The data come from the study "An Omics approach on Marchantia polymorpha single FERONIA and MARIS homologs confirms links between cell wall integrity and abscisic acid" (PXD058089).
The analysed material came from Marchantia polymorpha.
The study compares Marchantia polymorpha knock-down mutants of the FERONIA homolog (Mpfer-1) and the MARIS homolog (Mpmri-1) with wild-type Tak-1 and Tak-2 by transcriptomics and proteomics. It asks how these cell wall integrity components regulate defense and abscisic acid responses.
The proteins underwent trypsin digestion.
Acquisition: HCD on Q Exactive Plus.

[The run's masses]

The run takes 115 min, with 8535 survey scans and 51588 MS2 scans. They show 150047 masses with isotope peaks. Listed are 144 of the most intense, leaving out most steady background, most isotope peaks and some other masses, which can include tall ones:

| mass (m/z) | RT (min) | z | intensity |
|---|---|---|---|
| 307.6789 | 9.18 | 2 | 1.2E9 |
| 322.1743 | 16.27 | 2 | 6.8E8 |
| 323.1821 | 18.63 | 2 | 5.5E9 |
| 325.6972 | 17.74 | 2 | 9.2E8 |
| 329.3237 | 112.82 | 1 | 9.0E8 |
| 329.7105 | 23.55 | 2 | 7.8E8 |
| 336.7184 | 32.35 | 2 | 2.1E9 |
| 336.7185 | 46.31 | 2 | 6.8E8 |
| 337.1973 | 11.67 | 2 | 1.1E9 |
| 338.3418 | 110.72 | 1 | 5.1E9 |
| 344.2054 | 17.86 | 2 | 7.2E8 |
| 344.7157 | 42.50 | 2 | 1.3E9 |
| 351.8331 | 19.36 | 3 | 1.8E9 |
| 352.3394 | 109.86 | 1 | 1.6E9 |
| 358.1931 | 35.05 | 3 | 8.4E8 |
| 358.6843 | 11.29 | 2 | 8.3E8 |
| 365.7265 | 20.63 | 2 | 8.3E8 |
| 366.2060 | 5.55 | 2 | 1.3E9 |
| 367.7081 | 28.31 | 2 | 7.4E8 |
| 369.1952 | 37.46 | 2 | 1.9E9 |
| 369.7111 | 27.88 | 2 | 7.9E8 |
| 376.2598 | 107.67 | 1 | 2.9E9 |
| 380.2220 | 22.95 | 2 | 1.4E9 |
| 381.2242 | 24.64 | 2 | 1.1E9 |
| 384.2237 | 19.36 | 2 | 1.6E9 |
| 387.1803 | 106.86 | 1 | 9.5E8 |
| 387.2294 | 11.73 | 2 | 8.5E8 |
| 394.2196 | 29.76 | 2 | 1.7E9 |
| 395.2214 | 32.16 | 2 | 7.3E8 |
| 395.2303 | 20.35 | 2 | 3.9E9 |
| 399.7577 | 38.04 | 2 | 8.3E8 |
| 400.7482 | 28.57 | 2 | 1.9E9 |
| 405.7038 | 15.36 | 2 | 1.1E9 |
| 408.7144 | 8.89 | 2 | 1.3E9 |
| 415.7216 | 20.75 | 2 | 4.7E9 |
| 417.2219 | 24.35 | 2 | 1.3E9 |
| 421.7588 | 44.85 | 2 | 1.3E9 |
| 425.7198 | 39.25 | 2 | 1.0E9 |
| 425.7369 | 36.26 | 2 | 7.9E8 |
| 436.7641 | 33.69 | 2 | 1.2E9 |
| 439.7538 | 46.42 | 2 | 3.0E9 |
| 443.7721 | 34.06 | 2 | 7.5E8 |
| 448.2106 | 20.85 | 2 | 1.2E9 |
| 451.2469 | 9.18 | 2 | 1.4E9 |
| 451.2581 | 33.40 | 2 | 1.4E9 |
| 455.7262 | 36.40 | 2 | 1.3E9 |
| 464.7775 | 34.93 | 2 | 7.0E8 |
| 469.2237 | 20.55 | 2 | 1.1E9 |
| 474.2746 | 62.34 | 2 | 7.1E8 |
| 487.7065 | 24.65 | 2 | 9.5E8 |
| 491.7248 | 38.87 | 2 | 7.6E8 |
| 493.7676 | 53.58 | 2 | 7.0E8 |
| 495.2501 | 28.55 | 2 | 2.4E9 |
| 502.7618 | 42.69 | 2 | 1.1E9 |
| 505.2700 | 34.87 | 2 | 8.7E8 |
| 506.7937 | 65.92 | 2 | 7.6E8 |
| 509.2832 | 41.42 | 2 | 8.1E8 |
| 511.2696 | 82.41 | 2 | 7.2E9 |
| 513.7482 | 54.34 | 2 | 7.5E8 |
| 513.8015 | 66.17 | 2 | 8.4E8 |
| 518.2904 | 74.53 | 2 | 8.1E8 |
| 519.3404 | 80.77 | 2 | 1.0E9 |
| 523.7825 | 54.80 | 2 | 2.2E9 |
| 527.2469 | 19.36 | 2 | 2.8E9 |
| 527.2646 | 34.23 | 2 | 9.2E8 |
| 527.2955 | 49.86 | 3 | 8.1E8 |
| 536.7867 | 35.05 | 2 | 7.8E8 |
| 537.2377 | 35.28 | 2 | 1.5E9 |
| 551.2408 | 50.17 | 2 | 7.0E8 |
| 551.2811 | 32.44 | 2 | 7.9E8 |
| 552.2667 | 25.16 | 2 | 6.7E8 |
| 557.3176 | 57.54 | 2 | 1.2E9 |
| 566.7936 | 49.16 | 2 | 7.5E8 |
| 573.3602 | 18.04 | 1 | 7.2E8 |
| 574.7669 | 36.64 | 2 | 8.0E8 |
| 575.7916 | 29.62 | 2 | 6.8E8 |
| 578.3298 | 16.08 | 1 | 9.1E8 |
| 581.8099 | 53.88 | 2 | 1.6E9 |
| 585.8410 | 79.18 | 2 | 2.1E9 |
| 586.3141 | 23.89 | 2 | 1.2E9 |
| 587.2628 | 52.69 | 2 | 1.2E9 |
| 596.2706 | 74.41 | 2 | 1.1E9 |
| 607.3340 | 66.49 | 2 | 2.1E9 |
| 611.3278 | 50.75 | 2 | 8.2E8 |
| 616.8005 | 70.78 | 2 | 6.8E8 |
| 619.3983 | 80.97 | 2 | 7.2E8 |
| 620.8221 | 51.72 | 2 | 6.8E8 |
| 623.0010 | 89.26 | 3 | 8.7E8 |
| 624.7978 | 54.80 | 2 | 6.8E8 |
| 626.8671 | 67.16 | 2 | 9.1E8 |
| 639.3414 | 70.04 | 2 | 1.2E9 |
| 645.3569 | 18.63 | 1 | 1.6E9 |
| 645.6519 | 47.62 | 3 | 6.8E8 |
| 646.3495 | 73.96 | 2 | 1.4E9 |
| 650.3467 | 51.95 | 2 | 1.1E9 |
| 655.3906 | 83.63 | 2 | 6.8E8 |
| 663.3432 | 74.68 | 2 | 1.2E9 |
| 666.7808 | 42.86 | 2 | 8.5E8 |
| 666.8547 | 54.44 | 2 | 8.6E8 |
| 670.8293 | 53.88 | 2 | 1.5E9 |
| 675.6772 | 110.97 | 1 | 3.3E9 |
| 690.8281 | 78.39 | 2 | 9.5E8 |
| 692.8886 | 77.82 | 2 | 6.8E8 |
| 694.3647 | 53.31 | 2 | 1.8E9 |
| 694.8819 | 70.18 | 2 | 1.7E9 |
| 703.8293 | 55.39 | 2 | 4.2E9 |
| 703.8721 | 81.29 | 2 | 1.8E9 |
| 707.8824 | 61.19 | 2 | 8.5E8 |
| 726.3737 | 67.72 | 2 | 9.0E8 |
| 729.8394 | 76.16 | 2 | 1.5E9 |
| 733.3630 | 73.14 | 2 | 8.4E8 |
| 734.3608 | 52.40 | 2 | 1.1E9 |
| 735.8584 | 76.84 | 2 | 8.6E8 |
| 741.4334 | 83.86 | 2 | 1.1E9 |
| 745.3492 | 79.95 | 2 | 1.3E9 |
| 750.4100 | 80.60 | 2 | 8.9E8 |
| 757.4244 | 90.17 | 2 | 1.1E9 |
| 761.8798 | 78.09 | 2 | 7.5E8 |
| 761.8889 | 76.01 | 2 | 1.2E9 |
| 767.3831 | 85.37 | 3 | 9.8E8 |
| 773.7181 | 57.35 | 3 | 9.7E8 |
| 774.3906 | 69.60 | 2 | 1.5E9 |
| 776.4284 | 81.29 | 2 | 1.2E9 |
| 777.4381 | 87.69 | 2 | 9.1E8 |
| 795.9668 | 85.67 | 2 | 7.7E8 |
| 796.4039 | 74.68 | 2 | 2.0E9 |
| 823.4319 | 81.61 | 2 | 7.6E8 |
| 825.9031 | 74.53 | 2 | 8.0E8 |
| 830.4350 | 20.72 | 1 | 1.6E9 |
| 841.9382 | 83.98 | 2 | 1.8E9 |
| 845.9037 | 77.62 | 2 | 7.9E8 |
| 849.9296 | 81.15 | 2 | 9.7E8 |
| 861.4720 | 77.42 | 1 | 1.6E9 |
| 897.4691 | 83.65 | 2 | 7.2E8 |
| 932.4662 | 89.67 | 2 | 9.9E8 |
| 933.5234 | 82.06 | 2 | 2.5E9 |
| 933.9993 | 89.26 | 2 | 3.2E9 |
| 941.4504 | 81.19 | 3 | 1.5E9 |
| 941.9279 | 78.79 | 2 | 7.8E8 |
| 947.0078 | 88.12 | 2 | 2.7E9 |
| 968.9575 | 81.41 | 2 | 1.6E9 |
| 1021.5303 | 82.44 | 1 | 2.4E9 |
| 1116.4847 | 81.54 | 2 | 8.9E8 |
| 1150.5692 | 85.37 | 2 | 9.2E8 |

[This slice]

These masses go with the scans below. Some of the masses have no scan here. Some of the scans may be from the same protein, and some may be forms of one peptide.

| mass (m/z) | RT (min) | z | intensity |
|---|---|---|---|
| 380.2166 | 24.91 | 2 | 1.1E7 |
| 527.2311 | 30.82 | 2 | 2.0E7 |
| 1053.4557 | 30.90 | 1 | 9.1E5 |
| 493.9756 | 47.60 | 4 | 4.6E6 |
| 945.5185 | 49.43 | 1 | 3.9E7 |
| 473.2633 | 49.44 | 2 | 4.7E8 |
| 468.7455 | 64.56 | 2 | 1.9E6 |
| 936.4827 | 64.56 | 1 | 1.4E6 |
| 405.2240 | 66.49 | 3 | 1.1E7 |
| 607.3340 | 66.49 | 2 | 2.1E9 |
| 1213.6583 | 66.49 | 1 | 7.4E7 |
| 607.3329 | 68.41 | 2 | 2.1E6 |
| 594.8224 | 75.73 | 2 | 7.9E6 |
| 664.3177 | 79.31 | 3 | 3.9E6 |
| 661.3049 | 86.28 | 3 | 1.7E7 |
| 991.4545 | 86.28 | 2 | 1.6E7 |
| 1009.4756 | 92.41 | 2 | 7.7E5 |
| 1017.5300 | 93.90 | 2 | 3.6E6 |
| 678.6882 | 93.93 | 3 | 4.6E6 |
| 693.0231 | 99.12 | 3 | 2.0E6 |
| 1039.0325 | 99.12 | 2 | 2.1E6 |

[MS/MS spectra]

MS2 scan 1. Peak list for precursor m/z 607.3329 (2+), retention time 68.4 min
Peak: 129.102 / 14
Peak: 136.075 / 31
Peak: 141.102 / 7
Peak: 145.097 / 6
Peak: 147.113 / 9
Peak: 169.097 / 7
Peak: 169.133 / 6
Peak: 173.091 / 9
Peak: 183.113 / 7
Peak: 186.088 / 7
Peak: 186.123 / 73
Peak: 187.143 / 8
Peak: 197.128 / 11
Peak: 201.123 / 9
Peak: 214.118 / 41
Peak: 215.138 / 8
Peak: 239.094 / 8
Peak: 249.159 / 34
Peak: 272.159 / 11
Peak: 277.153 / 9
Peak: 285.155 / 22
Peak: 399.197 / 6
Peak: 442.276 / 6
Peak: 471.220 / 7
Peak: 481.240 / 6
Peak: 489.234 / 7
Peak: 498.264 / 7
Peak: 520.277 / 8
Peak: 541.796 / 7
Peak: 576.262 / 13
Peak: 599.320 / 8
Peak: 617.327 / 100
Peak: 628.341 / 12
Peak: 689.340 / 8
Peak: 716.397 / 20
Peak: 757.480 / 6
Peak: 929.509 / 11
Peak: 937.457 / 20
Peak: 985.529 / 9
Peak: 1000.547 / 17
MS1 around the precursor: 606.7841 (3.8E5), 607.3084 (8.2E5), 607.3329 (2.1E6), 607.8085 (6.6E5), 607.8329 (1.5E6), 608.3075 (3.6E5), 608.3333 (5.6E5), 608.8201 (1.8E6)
Putative peptide: NVANVVPPFEK - secure, 99%
Protein: Carbonic anhydrase (Mp_6g07320, A0AAF6BPH0)
Marked peaks:
  129.102 y1-H2O+
  147.113 y1+
  169.133 int. VP-CO
  186.088 int. AN
  186.123 a2+
  197.128 int. VP
  214.118 b2+
  285.155 b3+
  399.197 b4+
  471.220 int. PPFE
  481.240 b5-NH3+
  498.264 b5+
  520.277 y4+
  541.796 y10-NH3++
  599.320 y5-H2O+
  617.327 y5+
  716.397 y6+
  929.509 y8+
  1000.547 y9+

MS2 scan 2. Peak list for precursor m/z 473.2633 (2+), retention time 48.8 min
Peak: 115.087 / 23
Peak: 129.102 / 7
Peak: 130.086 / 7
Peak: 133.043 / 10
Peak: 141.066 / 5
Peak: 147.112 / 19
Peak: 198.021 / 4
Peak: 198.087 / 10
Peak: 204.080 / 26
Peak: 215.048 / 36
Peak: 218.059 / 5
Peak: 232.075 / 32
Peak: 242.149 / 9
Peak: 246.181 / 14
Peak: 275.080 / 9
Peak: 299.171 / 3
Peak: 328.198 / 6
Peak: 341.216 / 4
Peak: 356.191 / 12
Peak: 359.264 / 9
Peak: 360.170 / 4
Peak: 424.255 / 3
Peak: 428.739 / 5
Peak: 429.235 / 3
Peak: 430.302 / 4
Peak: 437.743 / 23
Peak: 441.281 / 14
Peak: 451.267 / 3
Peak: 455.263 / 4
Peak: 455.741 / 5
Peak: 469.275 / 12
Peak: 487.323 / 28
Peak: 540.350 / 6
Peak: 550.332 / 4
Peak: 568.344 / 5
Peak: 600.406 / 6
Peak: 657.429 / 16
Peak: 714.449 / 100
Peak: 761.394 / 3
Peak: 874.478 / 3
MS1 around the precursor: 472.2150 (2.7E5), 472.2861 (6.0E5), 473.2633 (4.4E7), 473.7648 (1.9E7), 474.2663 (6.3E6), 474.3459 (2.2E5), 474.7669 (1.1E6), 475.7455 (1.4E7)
Putative peptide: AC(cam)GGIGALVK - secure, 99%
Protein: Carbonic anhydrase (Mp_6g07320, A0AAF6BPH0)
Marked peaks:
  129.102 y1-H2O+
  130.086 y1-NH3+
  133.043 imm(C(cam))
  147.112 y1+
  204.080 a2+
  218.059 int. C(cam)G
  232.075 b2+
  242.149 int. IGA
  246.181 y2+
  275.080 int. C(cam)GG
  299.171 int. GIGA
  341.216 int. GALV
  359.264 y3+
  429.235 y9-NH3++
  430.302 y4+
  437.743 y9++
  487.323 y5+
  600.406 y6+
  657.429 y7+
  714.449 y8+
  874.478 y9+

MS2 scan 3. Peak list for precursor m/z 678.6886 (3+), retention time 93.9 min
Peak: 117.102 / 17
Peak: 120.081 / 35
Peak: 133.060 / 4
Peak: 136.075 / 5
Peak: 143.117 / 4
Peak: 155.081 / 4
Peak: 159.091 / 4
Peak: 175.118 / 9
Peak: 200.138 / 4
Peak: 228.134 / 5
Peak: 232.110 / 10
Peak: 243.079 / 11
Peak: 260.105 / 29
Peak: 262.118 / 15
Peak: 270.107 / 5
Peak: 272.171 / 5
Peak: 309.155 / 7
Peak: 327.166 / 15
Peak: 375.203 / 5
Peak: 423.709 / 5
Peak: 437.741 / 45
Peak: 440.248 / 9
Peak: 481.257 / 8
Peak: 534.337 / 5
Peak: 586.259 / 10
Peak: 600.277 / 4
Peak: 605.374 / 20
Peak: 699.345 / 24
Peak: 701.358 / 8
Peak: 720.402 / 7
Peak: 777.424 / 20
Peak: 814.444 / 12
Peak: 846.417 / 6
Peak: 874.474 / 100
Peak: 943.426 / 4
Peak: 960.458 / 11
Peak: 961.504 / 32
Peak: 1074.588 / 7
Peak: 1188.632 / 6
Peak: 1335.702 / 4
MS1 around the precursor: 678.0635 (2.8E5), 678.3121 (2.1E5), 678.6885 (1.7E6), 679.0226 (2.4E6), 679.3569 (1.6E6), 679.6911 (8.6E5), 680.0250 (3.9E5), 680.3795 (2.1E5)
Putative peptide: VC(cam)PTQIFNLSPGDAFVIR - secure, 99%
Protein: Carbonic anhydrase (Mp_6g07320, A0AAF6BPH0)
Marked peaks:
  120.081 imm(F)
  155.081 int. PG
  175.118 y1+
  200.138 int. NL-CO
  228.134 int. NL
  232.110 a2+
  260.105 b2+
  262.118 int. FN
  270.107 int. PGD
  309.155 int. PTQ-H2O
  327.166 int. PTQ
  375.203 int. IFN
  437.741 y8++
  440.248 int. PTQI
  481.257 y9++
  534.337 y4+
  586.259 b5+
  605.374 y5+
  699.345 b6+
  701.358 int. PTQIFN
  720.402 y6+
  777.424 y7+
  846.417 b7+
  874.474 y8+
  943.426 b8-NH3+
  960.458 b8+
  961.504 y9+
  1074.588 y10+
  1188.632 y11+
  1335.702 y12+

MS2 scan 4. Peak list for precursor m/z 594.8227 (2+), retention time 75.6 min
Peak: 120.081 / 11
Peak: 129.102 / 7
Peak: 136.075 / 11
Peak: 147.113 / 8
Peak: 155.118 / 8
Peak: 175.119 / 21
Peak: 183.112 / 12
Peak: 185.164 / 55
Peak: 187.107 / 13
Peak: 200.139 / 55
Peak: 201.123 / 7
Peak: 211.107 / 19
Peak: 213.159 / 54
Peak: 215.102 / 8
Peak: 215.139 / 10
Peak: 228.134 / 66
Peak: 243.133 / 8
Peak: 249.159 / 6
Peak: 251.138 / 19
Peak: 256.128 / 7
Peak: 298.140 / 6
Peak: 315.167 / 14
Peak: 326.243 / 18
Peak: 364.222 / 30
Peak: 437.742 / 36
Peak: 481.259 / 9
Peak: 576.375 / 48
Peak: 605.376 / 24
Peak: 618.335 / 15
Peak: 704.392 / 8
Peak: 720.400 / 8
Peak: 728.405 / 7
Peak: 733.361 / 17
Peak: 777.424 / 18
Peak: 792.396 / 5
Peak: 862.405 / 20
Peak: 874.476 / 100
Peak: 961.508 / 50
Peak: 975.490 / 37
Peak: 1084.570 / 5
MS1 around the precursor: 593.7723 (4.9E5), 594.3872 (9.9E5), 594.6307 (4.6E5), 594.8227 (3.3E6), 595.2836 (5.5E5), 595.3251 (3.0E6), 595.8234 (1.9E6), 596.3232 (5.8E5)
Compared with scan 3, this peptide measures about 845.41 Da lighter. Recurring here: scan 3's y1+, y5+, y6+, y7+, y8+, y8++, y9+ and y9++.
Putative peptide: NLSPGDAFVIR - secure, 99%
Protein: Carbonic anhydrase (Mp_6g07320, A0AAF6BPH0)
Marked peaks:
  120.081 imm(F)
  175.119 y1+
  183.112 int. LS-H2O
  185.164 int. VI-CO
  200.139 a2+
  201.123 int. LS
  211.107 b2-NH3+
  213.159 int. VI
  228.134 b2+
  298.140 b3-NH3+
  315.167 b3+
  437.742 y8++
  481.259 y9++
  605.376 y5+
  720.400 y6+
  777.424 y7+
  874.476 y8+
  961.508 y9+

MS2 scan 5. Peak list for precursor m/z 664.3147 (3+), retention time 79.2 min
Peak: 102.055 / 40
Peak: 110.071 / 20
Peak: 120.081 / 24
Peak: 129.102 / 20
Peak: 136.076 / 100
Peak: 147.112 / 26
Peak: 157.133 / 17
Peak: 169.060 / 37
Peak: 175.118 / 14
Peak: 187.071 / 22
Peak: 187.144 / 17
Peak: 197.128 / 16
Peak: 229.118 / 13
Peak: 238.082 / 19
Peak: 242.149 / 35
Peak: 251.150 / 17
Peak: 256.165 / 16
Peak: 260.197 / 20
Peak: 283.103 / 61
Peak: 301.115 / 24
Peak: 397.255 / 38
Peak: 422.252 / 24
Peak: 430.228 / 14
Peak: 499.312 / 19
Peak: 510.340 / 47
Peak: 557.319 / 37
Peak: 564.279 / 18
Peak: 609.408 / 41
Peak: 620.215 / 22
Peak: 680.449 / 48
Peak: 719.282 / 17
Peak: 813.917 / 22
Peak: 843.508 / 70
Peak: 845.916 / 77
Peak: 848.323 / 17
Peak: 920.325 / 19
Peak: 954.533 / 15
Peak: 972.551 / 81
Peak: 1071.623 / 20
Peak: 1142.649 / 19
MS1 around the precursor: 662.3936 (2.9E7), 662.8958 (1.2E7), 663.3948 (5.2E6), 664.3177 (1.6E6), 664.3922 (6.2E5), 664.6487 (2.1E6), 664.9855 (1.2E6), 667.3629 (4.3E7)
Putative peptide: EGNPSM(ox)GC(cam)AVEYAVLHLK - secure, 99%
Protein: Carbonic anhydrase (Mp_6g07320, A0AAF6BPH0)
Marked peaks:
  102.055 a1+
  110.071 imm(H)
  129.102 y1-H2O+
  136.076 imm(Y)
  147.112 y1+
  169.060 b2-H2O+
  187.071 b2+
  229.118 int. VE
  251.150 int. LH
  260.197 y2+
  283.103 b3-H2O+
  301.115 b3+
  397.255 y3+
  422.252 y7++
  510.340 y4+
  564.279 y15+++
  609.408 y5+
  620.215 int. PSM(ox)GC(cam)A
  680.449 y6+
  813.917 y15-CH4SO++
  843.508 y7+
  845.916 y15++
  920.325 b9+
  954.533 y8-H2O+
  972.551 y8+
  1071.623 y9+
  1142.649 y10+

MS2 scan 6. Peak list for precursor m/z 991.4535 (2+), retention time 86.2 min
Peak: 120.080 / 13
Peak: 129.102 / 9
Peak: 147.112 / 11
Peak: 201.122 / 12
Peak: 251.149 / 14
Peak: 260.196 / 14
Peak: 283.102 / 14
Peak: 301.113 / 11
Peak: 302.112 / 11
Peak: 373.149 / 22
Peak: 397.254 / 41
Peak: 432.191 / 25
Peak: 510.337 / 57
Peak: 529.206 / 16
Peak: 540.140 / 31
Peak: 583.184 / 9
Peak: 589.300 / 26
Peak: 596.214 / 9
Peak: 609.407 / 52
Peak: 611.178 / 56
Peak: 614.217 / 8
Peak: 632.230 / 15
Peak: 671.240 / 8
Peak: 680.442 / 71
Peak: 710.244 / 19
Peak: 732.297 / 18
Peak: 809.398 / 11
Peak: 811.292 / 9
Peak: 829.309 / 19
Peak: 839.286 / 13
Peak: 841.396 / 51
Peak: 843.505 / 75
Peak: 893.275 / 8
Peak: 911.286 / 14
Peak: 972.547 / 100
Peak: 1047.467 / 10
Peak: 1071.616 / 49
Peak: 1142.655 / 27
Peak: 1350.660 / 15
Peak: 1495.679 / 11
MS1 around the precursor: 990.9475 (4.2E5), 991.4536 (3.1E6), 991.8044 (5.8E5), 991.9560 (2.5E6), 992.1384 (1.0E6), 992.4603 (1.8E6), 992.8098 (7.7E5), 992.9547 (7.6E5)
Relative to scan 5, the neutral mass is about 9.03 Da lighter. The peaks in common include that scan's y3+, y4+, y5+, y6+, y7+, y8+, y9+ and y10+. Shifted by that mass, divided by the ion's charge: scan 5's b9+ to 911.286, y15++ to 841.396.
Putative peptide: EGNPSM(ox)GC(triox)AVEYAVLHLK - probable, 90%
Protein: Carbonic anhydrase (Mp_6g07320, A0AAF6BPH0)
Marked peaks:
  129.102 y1-H2O+
  147.112 y1+
  251.149 int. LH
  260.196 y2+
  283.102 b3-H2O+
  301.113 b3+
  397.254 y3+
  510.337 y4+
  540.140 int. PSM(ox)GC(triox)
  609.407 y5+
  611.178 int. PSM(ox)GC(triox)A
  614.217 b6-H2O+
  632.230 b6+
  671.240 b7-H2O+
  680.442 y6+
  809.398 y15-CH4SO++
  841.396 y15++
  843.505 y7+
  893.275 b9-H2O+
  911.286 b9+
  972.547 y8+
  1071.616 y9+
  1142.655 y10+
  1350.660 y12+

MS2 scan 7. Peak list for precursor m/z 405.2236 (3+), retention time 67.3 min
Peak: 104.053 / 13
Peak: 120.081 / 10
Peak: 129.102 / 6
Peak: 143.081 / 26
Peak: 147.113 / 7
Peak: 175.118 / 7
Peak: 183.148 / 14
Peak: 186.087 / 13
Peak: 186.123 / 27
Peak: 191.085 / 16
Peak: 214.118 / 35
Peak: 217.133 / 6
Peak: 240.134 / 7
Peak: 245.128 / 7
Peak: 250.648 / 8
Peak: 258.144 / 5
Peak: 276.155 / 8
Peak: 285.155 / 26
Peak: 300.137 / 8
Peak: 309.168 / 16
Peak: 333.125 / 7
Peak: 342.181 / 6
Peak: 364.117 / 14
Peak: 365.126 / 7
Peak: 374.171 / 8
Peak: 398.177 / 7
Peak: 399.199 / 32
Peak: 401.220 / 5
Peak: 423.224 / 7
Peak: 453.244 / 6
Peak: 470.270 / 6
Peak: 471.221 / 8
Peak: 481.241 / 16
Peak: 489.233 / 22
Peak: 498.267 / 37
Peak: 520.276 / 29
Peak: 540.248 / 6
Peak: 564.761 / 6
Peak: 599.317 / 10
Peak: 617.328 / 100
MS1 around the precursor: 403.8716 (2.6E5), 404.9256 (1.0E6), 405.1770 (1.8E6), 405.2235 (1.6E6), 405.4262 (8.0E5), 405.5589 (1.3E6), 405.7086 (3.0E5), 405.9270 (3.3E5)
Same neutral mass as scan 1, at another charge. Recurring here: that scan's b2+, b3+, b4+, b5+, y1+, y4+ and y5+.
Putative peptide: NVANVVPPFEK - secure, 99%
Protein: Carbonic anhydrase (Mp_6g07320, A0AAF6BPH0)
Marked peaks:
  120.081 imm(F)
  129.102 y1-H2O+
  147.113 y1+
  186.087 int. AN
  186.123 a2+
  214.118 b2+
  217.133 int. PF-CO
  245.128 int. PF
  258.144 y2-H2O+
  276.155 y2+
  285.155 b3+
  309.168 y5++
  342.181 int. PPF
  374.171 int. PFE
  399.199 b4+
  423.224 y3+
  470.270 a5+
  471.221 int. PPFE
  481.241 b5-NH3+
  498.267 b5+
  520.276 y4+
  599.317 y5-H2O+
  617.328 y5+

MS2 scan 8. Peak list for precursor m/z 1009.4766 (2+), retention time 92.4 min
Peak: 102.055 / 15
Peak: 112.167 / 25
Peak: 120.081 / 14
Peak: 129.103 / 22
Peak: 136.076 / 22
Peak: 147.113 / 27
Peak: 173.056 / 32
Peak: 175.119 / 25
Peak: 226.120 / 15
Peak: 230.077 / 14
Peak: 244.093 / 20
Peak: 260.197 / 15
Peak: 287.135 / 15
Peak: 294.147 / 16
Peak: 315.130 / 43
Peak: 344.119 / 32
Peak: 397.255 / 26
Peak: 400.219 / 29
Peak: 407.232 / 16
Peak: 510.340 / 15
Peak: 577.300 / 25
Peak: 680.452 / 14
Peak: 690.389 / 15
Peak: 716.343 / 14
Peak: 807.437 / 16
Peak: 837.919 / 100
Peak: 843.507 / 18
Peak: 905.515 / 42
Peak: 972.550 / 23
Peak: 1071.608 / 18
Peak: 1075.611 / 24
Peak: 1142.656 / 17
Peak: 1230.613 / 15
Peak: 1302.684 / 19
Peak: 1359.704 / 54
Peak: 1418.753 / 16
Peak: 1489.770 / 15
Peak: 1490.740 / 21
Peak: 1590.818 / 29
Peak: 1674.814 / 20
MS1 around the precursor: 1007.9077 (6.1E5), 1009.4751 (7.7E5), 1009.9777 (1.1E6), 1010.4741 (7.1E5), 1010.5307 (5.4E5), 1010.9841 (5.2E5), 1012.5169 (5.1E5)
Compared with scan 5, the neutral mass is about 27.02 Da heavier. The peaks in common include that scan's y2+, y3+, y4+, y6+, y7+, y8+, y9+ and y10+.
Putative peptide: (carb)-EGNPSMGC(cam)AVEYAVLHLK - probable, 90%
Protein: Carbonic anhydrase (Mp_6g07320, A0AAF6BPH0)
Marked peaks:
  102.055 imm(E)
  129.103 y1-H2O+
  136.076 imm(Y)
  147.113 y1+
  173.056 b1+
  230.077 b2+
  260.197 y2+
  344.119 b3+
  397.255 y3+
  510.340 y4+
  680.452 y6+
  837.919 y15++
  843.507 y7+
  972.550 y8+
  1071.608 y9+
  1142.656 y10+
  1302.684 y11+
  1359.704 y12+
  1490.740 y13+
  1674.814 y15+

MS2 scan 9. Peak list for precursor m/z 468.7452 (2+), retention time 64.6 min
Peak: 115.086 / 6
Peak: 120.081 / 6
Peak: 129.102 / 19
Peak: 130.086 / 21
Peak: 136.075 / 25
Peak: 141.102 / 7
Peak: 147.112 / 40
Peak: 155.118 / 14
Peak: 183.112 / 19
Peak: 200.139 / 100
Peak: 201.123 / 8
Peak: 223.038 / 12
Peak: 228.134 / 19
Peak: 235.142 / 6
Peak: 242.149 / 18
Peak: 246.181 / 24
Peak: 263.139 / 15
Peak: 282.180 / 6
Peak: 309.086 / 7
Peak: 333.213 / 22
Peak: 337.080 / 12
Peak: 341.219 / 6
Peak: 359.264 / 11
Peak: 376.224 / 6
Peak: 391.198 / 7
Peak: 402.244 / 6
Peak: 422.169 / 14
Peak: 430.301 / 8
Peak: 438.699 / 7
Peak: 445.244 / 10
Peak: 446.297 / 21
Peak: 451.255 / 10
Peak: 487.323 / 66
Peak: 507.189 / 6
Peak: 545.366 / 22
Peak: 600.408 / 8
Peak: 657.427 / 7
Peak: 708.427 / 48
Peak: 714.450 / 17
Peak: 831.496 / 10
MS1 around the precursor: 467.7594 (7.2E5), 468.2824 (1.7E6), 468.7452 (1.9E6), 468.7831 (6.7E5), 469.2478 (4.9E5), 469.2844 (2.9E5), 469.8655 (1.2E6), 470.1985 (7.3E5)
Relative to scan 2, this peptide measures about 9.04 Da lighter. Recurring here: that scan's y1+, y2+, y3+, y4+, y5+, y6+, y7+ and y8+. Moved by the same mass: that scan's b2+ to 223.038.
Putative peptide: AC(triox)GGIGALVK - probable, 90%
Protein: Carbonic anhydrase (Mp_6g07320, A0AAF6BPH0)
Marked peaks:
  129.102 y1-H2O+
  130.086 y1-NH3+
  147.112 y1+
  223.038 b2+
  228.134 int. GGI
  242.149 int. IGA
  246.181 y2+
  309.086 a4+
  337.080 b4+
  341.219 int. GALV
  359.264 y3+
  430.301 y4+
  487.323 y5+
  507.189 b6+
  600.408 y6+
  657.427 y7+
  714.450 y8+

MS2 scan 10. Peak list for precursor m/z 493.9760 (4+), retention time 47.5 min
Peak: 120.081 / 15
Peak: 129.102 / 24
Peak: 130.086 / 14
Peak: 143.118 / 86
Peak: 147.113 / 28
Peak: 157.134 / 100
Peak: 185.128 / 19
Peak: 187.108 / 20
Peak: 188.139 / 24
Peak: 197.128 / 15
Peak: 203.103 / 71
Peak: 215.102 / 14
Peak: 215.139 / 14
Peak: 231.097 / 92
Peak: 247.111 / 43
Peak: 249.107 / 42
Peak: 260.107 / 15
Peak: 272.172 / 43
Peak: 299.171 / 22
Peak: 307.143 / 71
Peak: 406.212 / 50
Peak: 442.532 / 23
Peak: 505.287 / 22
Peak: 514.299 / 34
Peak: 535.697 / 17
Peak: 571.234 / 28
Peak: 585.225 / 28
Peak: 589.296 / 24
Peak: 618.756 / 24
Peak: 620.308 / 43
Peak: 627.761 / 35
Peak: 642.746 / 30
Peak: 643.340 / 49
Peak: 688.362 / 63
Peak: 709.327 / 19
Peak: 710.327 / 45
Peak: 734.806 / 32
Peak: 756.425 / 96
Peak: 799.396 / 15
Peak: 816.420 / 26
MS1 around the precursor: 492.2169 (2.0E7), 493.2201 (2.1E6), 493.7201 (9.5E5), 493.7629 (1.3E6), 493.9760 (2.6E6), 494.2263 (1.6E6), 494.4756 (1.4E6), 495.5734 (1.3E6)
Putative peptide: AIVNAQC(cam)KDESVDVVC(cam)K and a calcium ion in place of two protons (+37.947 Da), position not fixed by the fragments - uncertain, 40%
Protein: Carbonic anhydrase (Mp_6g07320, A0AAF6BPH0), if the peptide is right
Marked peaks:
  129.102 y1-H2O+
  130.086 y1-NH3+
  147.113 y1+
  157.134 a2+
  185.128 b2+
  307.143 y2+
  406.212 y3+
  618.756 b11-H2O++
  620.308 y5+
  627.761 b11++
  734.806 b13++

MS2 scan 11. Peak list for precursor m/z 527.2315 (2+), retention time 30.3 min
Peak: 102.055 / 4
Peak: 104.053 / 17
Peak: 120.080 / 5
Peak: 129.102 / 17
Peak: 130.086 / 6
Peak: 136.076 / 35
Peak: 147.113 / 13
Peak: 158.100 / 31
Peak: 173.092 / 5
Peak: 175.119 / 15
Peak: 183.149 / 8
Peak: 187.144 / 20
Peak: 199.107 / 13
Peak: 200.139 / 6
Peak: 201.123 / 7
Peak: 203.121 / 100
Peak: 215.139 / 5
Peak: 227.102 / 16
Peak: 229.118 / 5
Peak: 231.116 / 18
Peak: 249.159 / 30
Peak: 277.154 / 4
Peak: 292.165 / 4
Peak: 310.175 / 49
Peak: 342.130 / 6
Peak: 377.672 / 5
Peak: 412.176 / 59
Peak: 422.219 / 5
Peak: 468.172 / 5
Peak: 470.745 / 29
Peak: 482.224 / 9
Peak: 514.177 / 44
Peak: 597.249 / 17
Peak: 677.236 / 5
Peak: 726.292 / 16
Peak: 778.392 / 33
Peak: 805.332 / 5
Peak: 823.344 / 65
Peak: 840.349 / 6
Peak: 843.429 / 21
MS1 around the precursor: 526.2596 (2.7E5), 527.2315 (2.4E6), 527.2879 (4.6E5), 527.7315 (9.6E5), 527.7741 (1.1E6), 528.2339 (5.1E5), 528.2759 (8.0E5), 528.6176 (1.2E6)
Putative peptide: MVPEDGDYK - secure, 99%
Protein: Carbonic anhydrase (Mp_6g07320, A0AAF6BPH0)
Marked peaks:
  102.055 imm(E)
  104.053 imm(M)
  129.102 y1-H2O+
  130.086 y1-NH3+
  136.076 imm(Y)
  147.113 y1+
  199.107 int. PE-CO
  203.121 a2+
  227.102 int. PE
  231.116 b2+
  292.165 y2-H2O+
  310.175 y2+
  342.130 int. PED
  412.176 y7++
  482.224 y4+
  514.177 int. PEDGD
  597.249 y5+
  677.236 int. PEDGDY
  726.292 y6+
  805.332 y7-H2O+
  823.344 y7+

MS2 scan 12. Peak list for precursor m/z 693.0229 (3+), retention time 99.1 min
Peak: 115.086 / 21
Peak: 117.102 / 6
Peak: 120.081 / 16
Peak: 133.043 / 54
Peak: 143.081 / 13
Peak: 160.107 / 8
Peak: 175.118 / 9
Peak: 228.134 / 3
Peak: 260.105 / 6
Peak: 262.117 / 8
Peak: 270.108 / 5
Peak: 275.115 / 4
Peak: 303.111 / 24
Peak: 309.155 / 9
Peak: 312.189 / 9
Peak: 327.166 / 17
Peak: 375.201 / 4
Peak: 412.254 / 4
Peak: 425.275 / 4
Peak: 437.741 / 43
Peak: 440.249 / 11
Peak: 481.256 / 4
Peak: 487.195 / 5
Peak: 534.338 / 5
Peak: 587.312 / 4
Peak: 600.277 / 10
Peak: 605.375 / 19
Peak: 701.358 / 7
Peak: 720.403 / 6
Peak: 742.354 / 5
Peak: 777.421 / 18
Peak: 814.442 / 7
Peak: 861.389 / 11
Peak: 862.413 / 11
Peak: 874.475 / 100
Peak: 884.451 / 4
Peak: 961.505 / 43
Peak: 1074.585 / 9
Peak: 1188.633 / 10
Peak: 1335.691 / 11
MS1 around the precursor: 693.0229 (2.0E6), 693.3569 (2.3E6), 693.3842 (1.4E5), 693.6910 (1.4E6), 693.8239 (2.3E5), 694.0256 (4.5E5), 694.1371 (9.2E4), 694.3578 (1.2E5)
Relative to scan 3, this peptide measures about 43.00 Da heavier. The peaks in common include scan 3's y7+, y8+, y8++, y9+, y9++, y10+, y11+ and y12+. Moved by the same mass: that scan's b2+ to 303.111, b6+ to 742.354.
Putative peptide: (carb)-VC(cam)PTQIFNLSPGDAFVIR - probable, 85%
Protein: Carbonic anhydrase (Mp_6g07320, A0AAF6BPH0)
Marked peaks:
  115.086 a1+
  120.081 imm(F)
  133.043 imm(C(cam))
  143.081 b1+
  175.118 y1+
  228.134 int. NL
  262.117 int. FN
  270.108 int. PGD
  275.115 a2+
  303.111 b2+
  309.155 int. PTQ-H2O
  327.166 int. PTQ
  375.201 int. IFN
  437.741 y8++
  440.249 int. PTQI
  481.256 y9++
  487.195 int. C(cam)PTQ
  534.338 y4+
  587.312 int. PTQIF
  605.375 y5+
  701.358 int. PTQIFN
  720.403 y6+
  742.354 b6+
  777.421 y7+
  874.475 y8+
  961.505 y9+
  1074.585 y10+
  1188.633 y11+
  1335.691 y12+

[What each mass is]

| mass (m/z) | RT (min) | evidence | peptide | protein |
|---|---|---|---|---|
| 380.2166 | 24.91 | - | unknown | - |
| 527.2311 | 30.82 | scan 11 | MVPEDGDYK | Carbonic anhydrase (A0AAF6BPH0) |
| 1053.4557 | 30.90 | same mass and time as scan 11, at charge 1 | MVPEDGDYK | Carbonic anhydrase (A0AAF6BPH0) |
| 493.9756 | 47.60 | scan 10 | AIVNAQC(cam)KDESVDVVC(cam)K, carrying a calcium ion in place of two protons (+37.947 Da) at an undetermined site (only a guess) | Carbonic anhydrase (A0AAF6BPH0), if the peptide is right |
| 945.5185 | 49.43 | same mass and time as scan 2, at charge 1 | AC(cam)GGIGALVK | Carbonic anhydrase (A0AAF6BPH0) |
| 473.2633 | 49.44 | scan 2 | AC(cam)GGIGALVK | Carbonic anhydrase (A0AAF6BPH0) |
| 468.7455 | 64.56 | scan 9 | AC(triox)GGIGALVK | Carbonic anhydrase (A0AAF6BPH0) |
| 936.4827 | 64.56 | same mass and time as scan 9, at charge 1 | AC(triox)GGIGALVK | Carbonic anhydrase (A0AAF6BPH0) |
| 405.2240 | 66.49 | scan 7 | NVANVVPPFEK | Carbonic anhydrase (A0AAF6BPH0) |
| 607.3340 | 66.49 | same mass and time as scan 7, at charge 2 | NVANVVPPFEK | Carbonic anhydrase (A0AAF6BPH0) |
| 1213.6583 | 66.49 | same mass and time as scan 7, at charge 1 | NVANVVPPFEK | Carbonic anhydrase (A0AAF6BPH0) |
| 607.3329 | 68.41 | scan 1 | NVANVVPPFEK | Carbonic anhydrase (A0AAF6BPH0) |
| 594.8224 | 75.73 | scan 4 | NLSPGDAFVIR | Carbonic anhydrase (A0AAF6BPH0) |
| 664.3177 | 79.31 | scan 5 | EGNPSM(ox)GC(cam)AVEYAVLHLK | Carbonic anhydrase (A0AAF6BPH0) |
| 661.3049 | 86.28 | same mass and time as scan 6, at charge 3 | EGNPSM(ox)GC(triox)AVEYAVLHLK | Carbonic anhydrase (A0AAF6BPH0) |
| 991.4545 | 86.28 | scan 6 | EGNPSM(ox)GC(triox)AVEYAVLHLK | Carbonic anhydrase (A0AAF6BPH0) |
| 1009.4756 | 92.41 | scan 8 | (carb)-EGNPSMGC(cam)AVEYAVLHLK | Carbonic anhydrase (A0AAF6BPH0) |
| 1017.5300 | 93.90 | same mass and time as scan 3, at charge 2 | VC(cam)PTQIFNLSPGDAFVIR | Carbonic anhydrase (A0AAF6BPH0) |
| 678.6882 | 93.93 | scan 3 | VC(cam)PTQIFNLSPGDAFVIR | Carbonic anhydrase (A0AAF6BPH0) |
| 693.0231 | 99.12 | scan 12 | (carb)-VC(cam)PTQIFNLSPGDAFVIR | Carbonic anhydrase (A0AAF6BPH0) |
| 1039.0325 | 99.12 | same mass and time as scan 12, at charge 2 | (carb)-VC(cam)PTQIFNLSPGDAFVIR | Carbonic anhydrase (A0AAF6BPH0) |

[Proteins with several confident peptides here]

- Scans 1, 2, 3, 4, 5, 6, 7, 8, 9, 11 and 12: 6 peptides of Carbonic anhydrase (Mp_6g07320, A0AAF6BPH0). These scans cover residues 95-141 and 152-170 of its 254 residues. Scan 10 may belong here too.